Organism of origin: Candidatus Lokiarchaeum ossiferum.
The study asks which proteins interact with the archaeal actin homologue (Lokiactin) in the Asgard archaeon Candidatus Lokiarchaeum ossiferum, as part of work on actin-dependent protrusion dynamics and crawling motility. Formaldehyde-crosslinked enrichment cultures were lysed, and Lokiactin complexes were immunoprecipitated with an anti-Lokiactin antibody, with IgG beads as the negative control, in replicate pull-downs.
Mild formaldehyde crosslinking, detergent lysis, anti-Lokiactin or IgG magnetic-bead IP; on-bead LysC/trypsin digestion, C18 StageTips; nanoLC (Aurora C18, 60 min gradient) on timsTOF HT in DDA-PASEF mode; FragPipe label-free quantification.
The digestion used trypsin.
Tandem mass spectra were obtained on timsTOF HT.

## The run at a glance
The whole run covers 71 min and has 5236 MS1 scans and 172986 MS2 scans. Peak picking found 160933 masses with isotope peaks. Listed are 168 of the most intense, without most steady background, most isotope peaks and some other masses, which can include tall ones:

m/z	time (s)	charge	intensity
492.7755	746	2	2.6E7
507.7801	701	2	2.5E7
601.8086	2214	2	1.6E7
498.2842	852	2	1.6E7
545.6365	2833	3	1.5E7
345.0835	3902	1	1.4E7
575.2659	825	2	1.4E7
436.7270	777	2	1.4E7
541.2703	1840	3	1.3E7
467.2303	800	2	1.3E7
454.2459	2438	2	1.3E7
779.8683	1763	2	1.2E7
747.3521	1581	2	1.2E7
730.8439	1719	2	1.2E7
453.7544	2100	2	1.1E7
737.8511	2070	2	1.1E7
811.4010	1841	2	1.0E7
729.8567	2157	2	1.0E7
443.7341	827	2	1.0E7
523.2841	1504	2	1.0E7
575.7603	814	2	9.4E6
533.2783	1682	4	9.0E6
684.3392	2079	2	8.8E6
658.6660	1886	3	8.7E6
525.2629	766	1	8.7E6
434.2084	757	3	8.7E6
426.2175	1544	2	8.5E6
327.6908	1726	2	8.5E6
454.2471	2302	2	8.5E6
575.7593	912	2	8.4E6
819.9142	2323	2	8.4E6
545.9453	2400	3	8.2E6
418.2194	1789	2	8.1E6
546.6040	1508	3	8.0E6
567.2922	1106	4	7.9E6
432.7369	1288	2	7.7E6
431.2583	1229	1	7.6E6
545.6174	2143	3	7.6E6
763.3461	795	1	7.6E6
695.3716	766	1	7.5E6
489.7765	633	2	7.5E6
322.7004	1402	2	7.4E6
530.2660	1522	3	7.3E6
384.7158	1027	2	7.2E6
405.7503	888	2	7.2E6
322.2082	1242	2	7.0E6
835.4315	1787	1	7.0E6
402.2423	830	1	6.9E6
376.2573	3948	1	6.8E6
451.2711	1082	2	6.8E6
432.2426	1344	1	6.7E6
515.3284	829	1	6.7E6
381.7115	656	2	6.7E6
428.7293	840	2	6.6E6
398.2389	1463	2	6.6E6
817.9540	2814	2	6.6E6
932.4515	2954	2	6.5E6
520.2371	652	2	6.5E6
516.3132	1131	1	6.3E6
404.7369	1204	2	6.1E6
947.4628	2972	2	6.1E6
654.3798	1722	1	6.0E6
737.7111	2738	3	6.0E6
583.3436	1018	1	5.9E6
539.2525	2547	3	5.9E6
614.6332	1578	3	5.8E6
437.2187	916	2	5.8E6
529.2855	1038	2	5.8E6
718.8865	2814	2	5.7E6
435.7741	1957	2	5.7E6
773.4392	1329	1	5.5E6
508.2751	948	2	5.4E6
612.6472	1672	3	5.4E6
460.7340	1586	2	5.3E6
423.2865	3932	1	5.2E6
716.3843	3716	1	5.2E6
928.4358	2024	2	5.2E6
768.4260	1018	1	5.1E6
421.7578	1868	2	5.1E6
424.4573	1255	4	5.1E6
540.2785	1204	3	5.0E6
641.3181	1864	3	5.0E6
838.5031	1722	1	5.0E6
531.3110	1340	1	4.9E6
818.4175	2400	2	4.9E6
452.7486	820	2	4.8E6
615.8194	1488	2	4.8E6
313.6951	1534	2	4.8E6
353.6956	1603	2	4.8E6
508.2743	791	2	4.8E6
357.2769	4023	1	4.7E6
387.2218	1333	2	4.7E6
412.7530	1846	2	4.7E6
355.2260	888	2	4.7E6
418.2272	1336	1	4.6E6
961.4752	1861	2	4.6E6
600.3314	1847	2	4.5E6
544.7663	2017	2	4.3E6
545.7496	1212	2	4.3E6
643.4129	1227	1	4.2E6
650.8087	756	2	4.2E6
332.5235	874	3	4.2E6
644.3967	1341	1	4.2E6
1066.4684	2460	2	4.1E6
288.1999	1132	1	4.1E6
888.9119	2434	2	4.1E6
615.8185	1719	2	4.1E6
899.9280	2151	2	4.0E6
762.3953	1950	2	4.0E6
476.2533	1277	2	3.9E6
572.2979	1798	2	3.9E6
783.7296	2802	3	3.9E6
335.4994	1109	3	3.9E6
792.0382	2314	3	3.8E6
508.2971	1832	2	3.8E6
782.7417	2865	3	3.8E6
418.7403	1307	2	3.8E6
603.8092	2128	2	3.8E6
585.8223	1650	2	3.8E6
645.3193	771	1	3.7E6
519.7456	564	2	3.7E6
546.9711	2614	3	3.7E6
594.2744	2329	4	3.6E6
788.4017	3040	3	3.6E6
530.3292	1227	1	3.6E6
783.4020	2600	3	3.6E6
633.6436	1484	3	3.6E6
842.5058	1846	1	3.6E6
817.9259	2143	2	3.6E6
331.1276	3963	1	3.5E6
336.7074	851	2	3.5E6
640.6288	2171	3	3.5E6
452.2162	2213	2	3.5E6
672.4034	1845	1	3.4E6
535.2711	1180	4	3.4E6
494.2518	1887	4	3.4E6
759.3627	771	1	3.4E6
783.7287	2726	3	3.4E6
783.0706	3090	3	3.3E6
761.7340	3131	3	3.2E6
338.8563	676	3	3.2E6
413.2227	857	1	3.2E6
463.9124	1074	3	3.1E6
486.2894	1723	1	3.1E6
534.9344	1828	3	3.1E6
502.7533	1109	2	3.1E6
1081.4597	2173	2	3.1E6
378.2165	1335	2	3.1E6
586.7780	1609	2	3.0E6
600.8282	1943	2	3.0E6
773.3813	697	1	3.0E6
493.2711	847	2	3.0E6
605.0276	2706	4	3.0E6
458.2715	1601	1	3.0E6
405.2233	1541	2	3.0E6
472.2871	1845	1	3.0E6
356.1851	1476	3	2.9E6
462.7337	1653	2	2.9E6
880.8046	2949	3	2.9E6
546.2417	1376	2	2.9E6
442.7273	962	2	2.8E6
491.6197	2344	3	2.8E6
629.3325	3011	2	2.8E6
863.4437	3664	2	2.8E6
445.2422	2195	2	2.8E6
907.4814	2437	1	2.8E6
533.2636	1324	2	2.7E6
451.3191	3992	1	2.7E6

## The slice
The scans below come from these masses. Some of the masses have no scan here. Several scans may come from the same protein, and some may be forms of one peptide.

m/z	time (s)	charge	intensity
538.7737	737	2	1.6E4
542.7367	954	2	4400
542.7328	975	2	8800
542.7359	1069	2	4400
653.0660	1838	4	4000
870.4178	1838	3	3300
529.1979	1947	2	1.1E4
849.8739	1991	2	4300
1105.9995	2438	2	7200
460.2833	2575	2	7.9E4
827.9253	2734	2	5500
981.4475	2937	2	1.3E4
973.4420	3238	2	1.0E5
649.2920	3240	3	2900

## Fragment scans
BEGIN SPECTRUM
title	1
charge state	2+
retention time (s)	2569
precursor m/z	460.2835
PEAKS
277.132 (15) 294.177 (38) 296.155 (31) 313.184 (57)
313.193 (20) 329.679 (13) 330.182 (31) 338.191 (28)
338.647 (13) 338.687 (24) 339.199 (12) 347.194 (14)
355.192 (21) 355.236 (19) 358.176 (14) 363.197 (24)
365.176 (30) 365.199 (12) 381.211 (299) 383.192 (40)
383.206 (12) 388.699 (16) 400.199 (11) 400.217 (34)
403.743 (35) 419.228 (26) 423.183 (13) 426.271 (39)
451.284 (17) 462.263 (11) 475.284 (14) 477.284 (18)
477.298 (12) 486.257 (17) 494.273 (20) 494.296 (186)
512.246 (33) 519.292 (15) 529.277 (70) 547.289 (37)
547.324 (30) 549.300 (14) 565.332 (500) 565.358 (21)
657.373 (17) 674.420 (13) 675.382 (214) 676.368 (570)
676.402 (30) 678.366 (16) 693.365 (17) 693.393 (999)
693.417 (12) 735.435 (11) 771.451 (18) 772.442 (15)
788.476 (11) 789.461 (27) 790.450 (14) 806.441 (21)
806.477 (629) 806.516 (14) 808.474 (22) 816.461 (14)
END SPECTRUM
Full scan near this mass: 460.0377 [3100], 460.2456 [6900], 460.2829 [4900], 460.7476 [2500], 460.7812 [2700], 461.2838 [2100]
Ions assigned: 294.18 y2; 381.21 y3; 494.30 y4; 565.33 y5; 693.39 y6; 347.19 y6++; 806.48 y7; 403.74 y7++; 355.24 b3; 426.27 b4; 363.20 y3-H2O; 547.32 y5-H2O; 675.38 y6-H2O; 676.37 y6-NH3; 338.19 y6-H2O++; 338.69 y6-NH3++; 788.48 y7-H2O; 789.46 y7-NH3; 451.28 parent-H2O++; 313.18 int(LQA); 400.22 int(QALS); 419.23 int(ALSF)
Candidate peptides: {"ILQALSFK": "99%"}

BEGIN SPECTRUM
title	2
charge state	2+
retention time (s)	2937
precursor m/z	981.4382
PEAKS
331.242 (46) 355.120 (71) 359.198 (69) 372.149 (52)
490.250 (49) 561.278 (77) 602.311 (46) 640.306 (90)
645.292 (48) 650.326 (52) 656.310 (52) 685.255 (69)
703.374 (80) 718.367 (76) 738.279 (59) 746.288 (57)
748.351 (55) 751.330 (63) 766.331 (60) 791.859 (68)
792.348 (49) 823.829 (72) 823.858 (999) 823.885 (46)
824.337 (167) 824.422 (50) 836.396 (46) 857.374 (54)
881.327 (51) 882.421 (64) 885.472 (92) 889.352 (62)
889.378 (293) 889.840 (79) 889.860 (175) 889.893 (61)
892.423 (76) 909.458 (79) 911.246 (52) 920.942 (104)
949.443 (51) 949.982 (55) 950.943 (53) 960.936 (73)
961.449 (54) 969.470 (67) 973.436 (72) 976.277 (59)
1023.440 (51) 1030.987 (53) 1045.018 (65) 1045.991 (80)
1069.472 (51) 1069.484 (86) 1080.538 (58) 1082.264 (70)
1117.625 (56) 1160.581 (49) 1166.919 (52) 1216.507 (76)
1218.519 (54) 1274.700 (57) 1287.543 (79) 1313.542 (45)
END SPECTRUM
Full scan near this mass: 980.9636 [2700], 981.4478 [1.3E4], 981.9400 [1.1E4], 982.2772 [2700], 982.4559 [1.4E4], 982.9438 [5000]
Ions assigned: 909.46 y8; 1069.48 y9; 823.86 y14++; 889.38 y15++; 1313.54 b11; 892.42 y8-NH3; 766.33 y13-H2O++; 791.86 y14-CH4SO++; 857.37 y15-CH4SO++; 949.44 parent-CH4SO++
Candidate peptides: {"AIMPDFAM[+15.9949]C[+57.0215]PYC[+57.0215]GTALK": "90%"}

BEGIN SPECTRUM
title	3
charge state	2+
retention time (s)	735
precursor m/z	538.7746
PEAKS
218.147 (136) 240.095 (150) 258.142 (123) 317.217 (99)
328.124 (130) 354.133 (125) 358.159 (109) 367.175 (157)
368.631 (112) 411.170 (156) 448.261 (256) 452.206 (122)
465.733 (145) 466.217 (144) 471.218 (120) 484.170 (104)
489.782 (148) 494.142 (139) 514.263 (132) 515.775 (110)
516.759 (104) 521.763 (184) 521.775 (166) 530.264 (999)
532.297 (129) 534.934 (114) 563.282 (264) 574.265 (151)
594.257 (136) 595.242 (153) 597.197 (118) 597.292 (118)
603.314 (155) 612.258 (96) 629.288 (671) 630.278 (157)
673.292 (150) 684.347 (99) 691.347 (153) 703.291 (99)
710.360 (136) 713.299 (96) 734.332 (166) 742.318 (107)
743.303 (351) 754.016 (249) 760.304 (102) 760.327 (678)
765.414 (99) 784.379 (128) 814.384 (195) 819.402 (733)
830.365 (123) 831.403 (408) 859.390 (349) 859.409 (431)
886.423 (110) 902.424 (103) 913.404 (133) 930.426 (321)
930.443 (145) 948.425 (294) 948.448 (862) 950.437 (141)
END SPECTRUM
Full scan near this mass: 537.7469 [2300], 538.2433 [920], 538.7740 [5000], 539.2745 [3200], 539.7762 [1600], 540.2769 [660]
Ions assigned: 218.15 y2; 317.22 y3; 448.26 y4; 563.28 y5; 691.35 y6; 819.40 y7; 948.45 y8; 258.14 b2; 514.26 b4; 629.29 b5; 760.33 b6; 859.39 b7; 930.44 b8; 466.22 y8-NH3++; 612.26 b5-NH3; 742.32 b6-H2O; 743.30 b6-NH3; 913.40 b8-NH3; 831.40 a7; 530.26 parent-NH3++
Candidate peptides: {"KEQQDMVAK": "99%"}

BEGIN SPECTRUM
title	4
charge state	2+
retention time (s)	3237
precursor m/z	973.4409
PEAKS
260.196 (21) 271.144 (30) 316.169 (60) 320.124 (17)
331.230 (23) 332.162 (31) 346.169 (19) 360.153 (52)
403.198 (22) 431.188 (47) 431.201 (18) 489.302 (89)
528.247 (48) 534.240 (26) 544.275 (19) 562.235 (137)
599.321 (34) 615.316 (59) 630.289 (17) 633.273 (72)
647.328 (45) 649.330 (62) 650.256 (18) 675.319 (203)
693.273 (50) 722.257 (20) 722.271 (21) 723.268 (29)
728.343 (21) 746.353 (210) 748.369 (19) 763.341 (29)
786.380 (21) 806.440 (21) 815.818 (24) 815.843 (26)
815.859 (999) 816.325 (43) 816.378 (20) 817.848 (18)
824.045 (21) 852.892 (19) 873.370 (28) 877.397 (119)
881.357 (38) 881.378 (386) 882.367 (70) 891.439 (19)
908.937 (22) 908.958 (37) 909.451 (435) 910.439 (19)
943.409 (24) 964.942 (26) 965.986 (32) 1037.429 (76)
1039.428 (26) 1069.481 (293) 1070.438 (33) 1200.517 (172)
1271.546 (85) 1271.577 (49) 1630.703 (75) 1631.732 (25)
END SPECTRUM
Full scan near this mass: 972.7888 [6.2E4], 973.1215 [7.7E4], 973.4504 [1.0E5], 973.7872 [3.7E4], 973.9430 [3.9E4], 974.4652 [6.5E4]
Compared with scan 2, this peptide measures about 15.99 Da lighter. The peaks in common include that scan's y8 and y9. Shifted by that mass, divided by the ion's charge: scan 2's y14++ to 815.86, y15++ to 881.38.
Ions assigned: 260.20 y2; 331.23 y3; 489.30 y5; 649.33 y6; 909.45 y8; 1069.48 y9; 1200.52 y10; 1271.55 y11; 1630.70 y14; 815.86 y14++; 881.38 y15++; 316.17 b3; 528.25 b5; 675.32 b6; 746.35 b7; 877.40 b8; 1037.43 b9; 891.44 y8-H2O; 728.34 b7-H2O; 360.15 int(PDF); 431.19 int(PDFA); 562.24 int(PDFAM); 650.26 int(PYC[+57.0215]GTA); 722.26 int(PDFAMC[+57.0215])
Candidate peptides: {"AIMPDFAMC[+57.0215]PYC[+57.0215]GTALK": "99%"}

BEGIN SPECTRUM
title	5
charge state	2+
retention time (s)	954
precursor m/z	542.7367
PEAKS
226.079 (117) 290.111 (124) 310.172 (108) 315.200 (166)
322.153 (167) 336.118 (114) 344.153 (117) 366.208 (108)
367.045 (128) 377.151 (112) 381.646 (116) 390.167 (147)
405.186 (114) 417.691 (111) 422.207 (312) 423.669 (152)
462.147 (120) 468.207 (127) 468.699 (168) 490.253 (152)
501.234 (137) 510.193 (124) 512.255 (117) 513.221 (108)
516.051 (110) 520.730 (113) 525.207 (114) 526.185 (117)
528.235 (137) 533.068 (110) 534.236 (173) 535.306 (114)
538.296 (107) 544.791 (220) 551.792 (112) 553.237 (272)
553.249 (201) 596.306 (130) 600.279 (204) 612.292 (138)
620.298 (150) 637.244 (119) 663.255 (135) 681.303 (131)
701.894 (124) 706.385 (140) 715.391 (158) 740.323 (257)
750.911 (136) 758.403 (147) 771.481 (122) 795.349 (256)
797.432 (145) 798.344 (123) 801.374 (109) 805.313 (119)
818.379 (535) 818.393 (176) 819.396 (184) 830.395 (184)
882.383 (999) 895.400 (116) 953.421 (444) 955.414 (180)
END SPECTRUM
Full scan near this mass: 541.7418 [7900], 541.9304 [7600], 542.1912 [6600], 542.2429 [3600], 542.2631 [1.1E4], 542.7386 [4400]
Ions assigned: 422.21 y3; 553.25 y4; 681.30 y5; 795.35 y6; 882.38 y7; 953.42 y8; 663.26 b6; 405.19 y3-NH3; 818.38 y7-CH4SO; 468.21 y8-H2O++; 468.70 y8-NH3++
Candidate peptides: {"MASNQMQM[+15.9949]K": "95%"}

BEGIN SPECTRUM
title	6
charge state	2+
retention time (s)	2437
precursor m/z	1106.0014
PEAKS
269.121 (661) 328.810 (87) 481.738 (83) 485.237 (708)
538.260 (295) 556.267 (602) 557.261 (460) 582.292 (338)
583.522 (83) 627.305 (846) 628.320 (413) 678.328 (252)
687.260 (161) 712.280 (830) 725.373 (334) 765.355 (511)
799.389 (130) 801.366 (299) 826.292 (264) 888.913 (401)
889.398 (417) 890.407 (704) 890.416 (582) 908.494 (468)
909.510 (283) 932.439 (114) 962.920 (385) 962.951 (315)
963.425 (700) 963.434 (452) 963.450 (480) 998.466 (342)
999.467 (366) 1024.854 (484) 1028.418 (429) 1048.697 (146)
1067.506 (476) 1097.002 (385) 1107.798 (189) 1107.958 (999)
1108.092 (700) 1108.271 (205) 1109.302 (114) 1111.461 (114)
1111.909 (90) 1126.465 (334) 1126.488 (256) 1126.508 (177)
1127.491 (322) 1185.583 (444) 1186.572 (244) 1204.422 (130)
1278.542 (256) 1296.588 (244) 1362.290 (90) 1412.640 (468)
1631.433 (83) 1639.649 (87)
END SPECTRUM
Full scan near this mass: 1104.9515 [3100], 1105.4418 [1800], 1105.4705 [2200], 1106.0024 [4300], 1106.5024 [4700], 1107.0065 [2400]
Ions assigned: 712.28 y7; 1126.49 y11; 1296.59 y13; 962.95 y21++; 998.47 y22++; 485.24 b6; 556.27 b7; 627.31 b8; 801.37 b10; 269.12 b4-H2O; 538.26 b7-H2O; 1067.51 b14-H2O; 1097.00 parent-H2O++; 963.45 y21++ 13C; 1127.49 y11 13C
Candidate peptides: {"GGTAPTAASSGGGIVSDLSCQSCGK": "90%"}

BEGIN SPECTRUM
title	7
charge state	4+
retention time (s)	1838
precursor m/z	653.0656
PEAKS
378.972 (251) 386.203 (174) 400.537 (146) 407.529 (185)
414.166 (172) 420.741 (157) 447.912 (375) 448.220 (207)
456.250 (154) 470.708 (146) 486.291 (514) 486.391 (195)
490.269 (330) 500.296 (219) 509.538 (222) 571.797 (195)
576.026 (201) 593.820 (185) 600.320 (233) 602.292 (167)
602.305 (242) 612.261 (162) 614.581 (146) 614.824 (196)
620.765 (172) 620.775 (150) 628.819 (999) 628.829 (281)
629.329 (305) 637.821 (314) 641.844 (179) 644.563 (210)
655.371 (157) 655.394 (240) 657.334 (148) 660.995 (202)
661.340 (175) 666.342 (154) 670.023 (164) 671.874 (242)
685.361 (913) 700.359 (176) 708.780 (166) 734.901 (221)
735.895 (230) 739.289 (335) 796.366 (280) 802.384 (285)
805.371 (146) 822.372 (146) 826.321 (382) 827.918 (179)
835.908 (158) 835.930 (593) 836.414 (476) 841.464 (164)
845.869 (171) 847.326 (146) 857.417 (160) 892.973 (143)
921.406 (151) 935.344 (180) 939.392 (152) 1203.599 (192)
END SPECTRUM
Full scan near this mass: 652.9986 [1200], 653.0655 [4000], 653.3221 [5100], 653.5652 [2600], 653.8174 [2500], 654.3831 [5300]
Ions assigned: 739.29 y6; 826.32 y7; 939.39 y8; 620.77 y11++; 500.30 b5; 420.74 b9++; 456.25 b10++; 571.80 b13++; 600.32 b14++; 400.54 b14+++; 628.82 b15++; 685.36 b16++; 734.90 b17++; 490.27 b17+++; 835.93 b19++; 921.41 y8-H2O; 612.26 y11-NH3++
Candidate peptides: {"RKGGTAPTAASSGGGIVSDLSC[+57.0215]QSC[+57.0215]GK": "90%"}

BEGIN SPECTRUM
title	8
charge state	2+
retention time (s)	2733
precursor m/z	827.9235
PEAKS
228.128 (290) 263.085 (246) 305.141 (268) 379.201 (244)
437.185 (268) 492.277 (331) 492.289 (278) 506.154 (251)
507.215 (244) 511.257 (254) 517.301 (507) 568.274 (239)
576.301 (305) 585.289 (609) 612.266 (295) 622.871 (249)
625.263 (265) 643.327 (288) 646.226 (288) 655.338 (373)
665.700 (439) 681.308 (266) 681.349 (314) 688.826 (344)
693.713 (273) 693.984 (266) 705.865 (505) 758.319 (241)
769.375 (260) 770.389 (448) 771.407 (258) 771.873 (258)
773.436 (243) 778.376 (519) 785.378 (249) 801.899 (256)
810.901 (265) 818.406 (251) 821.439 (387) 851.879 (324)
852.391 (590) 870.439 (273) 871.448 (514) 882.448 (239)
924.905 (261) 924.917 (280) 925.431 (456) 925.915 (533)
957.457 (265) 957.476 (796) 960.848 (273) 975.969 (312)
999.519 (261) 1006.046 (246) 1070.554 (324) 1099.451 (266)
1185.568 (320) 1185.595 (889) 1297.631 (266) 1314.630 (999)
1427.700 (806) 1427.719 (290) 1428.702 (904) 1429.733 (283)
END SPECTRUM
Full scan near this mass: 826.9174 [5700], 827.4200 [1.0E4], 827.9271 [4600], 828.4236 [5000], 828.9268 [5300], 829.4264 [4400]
Ions assigned: 379.20 y3; 492.29 y4; 655.34 y5; 870.44 y7; 957.48 y8; 1070.55 y9; 1185.60 y10; 1314.63 y11; 1427.70 y12; 778.38 y13++; 585.29 b5; 769.38 y13-H2O++; 681.35 b6-NH3; 1428.70 y12 13C
Candidate peptides: {"VQIEDISNTYIMTK": "99%"}

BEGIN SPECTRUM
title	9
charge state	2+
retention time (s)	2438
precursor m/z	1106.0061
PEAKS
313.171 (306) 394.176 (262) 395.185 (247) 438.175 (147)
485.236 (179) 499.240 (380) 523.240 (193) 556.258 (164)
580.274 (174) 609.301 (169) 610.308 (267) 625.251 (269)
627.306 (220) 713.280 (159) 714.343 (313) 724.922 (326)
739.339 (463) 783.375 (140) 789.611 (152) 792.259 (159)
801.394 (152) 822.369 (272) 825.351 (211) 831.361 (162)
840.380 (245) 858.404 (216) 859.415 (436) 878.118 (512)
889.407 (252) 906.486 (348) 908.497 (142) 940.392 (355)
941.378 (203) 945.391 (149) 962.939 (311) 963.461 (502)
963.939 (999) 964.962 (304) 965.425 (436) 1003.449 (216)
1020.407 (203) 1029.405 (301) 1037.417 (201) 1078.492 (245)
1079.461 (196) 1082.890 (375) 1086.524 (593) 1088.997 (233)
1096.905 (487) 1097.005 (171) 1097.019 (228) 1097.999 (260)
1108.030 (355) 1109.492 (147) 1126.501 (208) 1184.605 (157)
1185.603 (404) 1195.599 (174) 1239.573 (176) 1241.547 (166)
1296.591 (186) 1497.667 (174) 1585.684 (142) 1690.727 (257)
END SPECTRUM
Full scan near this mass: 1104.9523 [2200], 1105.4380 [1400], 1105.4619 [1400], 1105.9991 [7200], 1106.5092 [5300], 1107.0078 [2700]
Same precursor as scan 6 and at about the same time. Shared peaks include that scan's b6, b8, y11, y13 and y21++.
Ions assigned: 394.18 y4; 625.25 y6; 825.35 y8; 940.39 y9; 1126.50 y11; 1239.57 y12; 1296.59 y13; 1497.67 y16; 962.94 y21++; 485.24 b6; 627.31 b8; 714.34 b9; 858.40 b11; 1184.61 b15; 609.30 b8-H2O; 783.38 b10-H2O; 840.38 b11-H2O; 1097.01 parent-H2O++
Candidate peptides: {"GGTAPTAASSGGGIVSDLSCQSCGK": "99%"}

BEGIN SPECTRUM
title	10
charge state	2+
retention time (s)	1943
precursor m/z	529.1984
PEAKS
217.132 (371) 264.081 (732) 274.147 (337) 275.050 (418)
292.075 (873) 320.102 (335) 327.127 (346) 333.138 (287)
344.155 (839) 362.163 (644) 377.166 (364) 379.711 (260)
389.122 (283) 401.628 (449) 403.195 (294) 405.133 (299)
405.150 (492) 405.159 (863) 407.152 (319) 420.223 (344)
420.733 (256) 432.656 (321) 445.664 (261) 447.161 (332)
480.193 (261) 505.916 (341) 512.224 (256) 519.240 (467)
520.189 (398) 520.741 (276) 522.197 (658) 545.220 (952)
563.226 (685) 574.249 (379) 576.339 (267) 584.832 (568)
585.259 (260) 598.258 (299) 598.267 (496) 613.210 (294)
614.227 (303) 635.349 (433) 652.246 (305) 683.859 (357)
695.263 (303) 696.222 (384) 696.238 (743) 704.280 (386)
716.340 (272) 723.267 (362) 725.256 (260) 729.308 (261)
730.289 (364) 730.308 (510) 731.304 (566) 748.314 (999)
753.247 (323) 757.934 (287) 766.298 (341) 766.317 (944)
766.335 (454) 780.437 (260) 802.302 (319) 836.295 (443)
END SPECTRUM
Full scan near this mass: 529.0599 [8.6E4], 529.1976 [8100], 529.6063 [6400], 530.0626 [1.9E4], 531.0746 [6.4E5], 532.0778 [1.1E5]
Ions assigned: 362.16 y4; 522.20 y5; 766.32 y7; 292.08 b2; 696.24 b5; 753.25 b6; 344.16 y4-H2O; 652.25 y6-NH3; 748.31 y7-H2O; 836.30 b7-H2O; 264.08 a2; 725.26 a6; 520.19 parent-H2O++; 405.16 int(C[+57.0215]PF); 563.23 int(PFC[+57.0215]GT)
Candidate peptides: {"MC[+57.0215]PFC[+57.0215]GTGQ": "98%"}

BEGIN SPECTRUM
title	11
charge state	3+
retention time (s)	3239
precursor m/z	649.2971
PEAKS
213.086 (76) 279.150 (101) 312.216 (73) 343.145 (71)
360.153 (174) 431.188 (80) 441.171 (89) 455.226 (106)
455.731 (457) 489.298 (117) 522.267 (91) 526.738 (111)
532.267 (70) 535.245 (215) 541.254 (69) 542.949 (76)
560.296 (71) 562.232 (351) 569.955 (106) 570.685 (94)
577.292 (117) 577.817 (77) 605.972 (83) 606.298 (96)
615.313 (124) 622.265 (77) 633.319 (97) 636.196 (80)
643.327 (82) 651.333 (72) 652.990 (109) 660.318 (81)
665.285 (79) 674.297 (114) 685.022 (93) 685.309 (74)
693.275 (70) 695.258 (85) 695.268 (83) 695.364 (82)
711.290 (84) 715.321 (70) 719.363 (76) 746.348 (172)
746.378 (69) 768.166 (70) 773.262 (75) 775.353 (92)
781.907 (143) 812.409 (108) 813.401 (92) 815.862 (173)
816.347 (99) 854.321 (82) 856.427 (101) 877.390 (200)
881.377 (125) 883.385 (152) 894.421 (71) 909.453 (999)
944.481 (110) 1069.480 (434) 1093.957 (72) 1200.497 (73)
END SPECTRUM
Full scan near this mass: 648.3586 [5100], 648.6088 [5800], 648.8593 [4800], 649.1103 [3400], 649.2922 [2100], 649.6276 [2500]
The same neutral mass as scan 4, at another charge and at about the same time. Shared peaks include scan 4's b7, b8, y5, y8, y9, y14++ and y15++.
Ions assigned: 489.30 y5; 812.41 y7; 909.45 y8; 455.23 y8++; 1069.48 y9; 535.25 y9++; 815.86 y14++; 881.38 y15++; 746.35 b7; 877.39 b8; 526.74 y9-NH3++; 360.15 int(PDF); 562.23 int(PDFAM)
Candidate peptides: {"AIMPDFAMC[+57.0215]PYC[+57.0215]GTALK": "90%"}

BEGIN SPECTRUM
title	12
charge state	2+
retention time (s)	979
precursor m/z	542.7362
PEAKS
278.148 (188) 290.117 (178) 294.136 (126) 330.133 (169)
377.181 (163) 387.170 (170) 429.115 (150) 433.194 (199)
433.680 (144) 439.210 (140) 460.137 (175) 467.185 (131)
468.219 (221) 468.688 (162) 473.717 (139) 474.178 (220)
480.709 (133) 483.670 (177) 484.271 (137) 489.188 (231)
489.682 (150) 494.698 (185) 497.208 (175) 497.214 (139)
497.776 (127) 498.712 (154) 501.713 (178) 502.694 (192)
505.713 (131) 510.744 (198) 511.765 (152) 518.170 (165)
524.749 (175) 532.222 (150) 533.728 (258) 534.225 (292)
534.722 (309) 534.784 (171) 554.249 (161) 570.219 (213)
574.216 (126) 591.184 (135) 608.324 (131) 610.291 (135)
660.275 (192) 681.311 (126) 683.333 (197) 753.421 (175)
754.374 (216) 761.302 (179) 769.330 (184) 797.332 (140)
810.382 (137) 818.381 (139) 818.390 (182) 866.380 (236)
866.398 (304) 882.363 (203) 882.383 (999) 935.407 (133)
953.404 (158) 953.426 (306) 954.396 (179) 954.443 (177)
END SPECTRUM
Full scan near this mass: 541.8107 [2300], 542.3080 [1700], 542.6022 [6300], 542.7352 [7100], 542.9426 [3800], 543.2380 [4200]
The same precursor as scan 5 and at about the same time. A modification may sit on another residue here, which would move the fragments between the two sites. The peaks in common include that scan's y5, y7 and y8.
Ions assigned: 681.31 y5; 882.38 y7; 953.43 y8; 290.12 b3; 532.22 b5; 818.39 y7-CH4SO; 935.41 y8-H2O; 533.73 parent-H2O++; 534.23 parent-NH3++; 534.72 parent-NH3++ 13C
Candidate peptides: {"MASNQM[+15.9949]QMK": "55%", "MASNQMQM[+15.9949]K": "40%"}

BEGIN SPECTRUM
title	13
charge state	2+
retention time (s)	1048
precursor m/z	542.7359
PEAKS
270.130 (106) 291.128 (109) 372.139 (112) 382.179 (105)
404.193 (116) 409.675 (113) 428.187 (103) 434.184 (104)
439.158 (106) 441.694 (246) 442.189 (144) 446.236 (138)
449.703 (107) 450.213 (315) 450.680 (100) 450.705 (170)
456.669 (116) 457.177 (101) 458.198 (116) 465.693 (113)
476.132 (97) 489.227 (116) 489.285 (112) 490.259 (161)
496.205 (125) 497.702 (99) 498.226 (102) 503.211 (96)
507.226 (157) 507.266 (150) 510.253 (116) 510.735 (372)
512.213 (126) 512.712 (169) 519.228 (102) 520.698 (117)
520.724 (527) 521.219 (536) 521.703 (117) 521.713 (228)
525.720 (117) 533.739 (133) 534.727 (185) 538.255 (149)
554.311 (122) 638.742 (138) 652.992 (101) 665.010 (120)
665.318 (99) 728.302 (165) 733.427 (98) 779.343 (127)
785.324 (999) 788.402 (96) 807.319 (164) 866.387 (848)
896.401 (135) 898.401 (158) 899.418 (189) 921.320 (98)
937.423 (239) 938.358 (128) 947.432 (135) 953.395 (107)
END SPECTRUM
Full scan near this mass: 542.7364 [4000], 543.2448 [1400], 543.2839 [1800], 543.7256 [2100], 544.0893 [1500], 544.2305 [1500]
Ions assigned: 665.32 y5; 779.34 y6; 866.39 y7; 937.42 y8; 807.32 b7; 938.36 b8; 921.32 b8-NH3; 510.74 parent-CH4SO++
Candidate peptides: {"M[+15.9949]ASNQMQMK": "99%"}

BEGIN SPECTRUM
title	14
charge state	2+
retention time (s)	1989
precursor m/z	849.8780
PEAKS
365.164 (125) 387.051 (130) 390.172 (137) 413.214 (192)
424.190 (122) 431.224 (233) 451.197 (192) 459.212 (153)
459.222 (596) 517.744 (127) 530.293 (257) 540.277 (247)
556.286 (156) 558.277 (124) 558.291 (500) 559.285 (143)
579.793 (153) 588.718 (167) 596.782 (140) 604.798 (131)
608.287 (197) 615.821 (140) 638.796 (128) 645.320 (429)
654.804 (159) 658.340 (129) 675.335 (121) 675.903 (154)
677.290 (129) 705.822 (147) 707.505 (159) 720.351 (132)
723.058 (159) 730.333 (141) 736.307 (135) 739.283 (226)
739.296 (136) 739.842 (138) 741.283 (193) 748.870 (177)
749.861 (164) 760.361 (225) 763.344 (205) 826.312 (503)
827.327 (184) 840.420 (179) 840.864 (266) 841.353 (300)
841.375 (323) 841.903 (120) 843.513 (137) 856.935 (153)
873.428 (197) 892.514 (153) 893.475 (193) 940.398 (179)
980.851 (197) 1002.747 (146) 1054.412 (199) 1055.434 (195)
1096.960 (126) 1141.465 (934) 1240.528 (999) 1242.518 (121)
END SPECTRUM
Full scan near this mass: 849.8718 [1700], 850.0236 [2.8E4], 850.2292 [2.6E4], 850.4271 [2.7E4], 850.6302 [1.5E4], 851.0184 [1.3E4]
Ions assigned: 451.20 y4; 739.28 y6; 826.31 y7; 1054.41 y9; 1141.47 y10; 1240.53 y11; 705.82 y13++; 459.22 b6; 558.29 b7; 645.32 b8; 760.36 b9; 873.43 b10; 540.28 b7-H2O; 431.22 a6; 530.29 a7; 840.86 parent-H2O++; 841.35 parent-NH3++
Candidate peptides: {"SSGGGIVSDLSC[+57.0215]QSC[+57.0215]GK": "99%"}

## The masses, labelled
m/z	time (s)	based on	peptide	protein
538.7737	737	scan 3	KEQQDMVAK	DZANK-type domain-containing protein (A0ABY6HPD2)
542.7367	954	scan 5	MASNQMQM[+15.9949]K	DZANK-type domain-containing protein (A0ABY6HPD2)
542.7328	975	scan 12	MASNQM[+15.9949]QMK (site uncertain)	DZANK-type domain-containing protein (A0ABY6HPD2)
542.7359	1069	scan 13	M[+15.9949]ASNQMQMK	DZANK-type domain-containing protein (A0ABY6HPD2)
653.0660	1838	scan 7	RKGGTAPTAASSGGGIVSDLSC[+57.0215]QSC[+57.0215]GK	DZANK-type domain-containing protein (A0ABY6HPD2)
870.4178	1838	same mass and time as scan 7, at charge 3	RKGGTAPTAASSGGGIVSDLSC[+57.0215]QSC[+57.0215]GK	DZANK-type domain-containing protein (A0ABY6HPD2)
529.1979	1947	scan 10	MC[+57.0215]PFC[+57.0215]GTGQ	DZANK-type domain-containing protein (A0ABY6HPD2)
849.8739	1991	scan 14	SSGGGIVSDLSC[+57.0215]QSC[+57.0215]GK	DZANK-type domain-containing protein (A0ABY6HPD2)
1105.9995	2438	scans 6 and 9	GGTAPTAASSGGGIVSDLSCQSCGK	DZANK-type domain-containing protein (A0ABY6HPD2)
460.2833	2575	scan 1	ILQALSFK	DZANK-type domain-containing protein (A0ABY6HPD2)
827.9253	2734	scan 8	VQIEDISNTYIMTK	DZANK-type domain-containing protein (A0ABY6HPD2)
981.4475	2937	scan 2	AIMPDFAM[+15.9949]C[+57.0215]PYC[+57.0215]GTALK	DZANK-type domain-containing protein (A0ABY6HPD2)
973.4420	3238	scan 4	AIMPDFAMC[+57.0215]PYC[+57.0215]GTALK	DZANK-type domain-containing protein (A0ABY6HPD2)
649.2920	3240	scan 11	AIMPDFAMC[+57.0215]PYC[+57.0215]GTALK	DZANK-type domain-containing protein (A0ABY6HPD2)

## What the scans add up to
- Scans 1, 2, 3, 4, 5, 6, 7, 8, 9, 10, 11, 12, 13 and 14: 9 peptides of DZANK-type domain-containing protein (NEF87_000704, A0ABY6HPD2). These scans cover residues 3-16, 23-30, 85-93, 110-118, 185-228 and 244-252 of its 252 residues.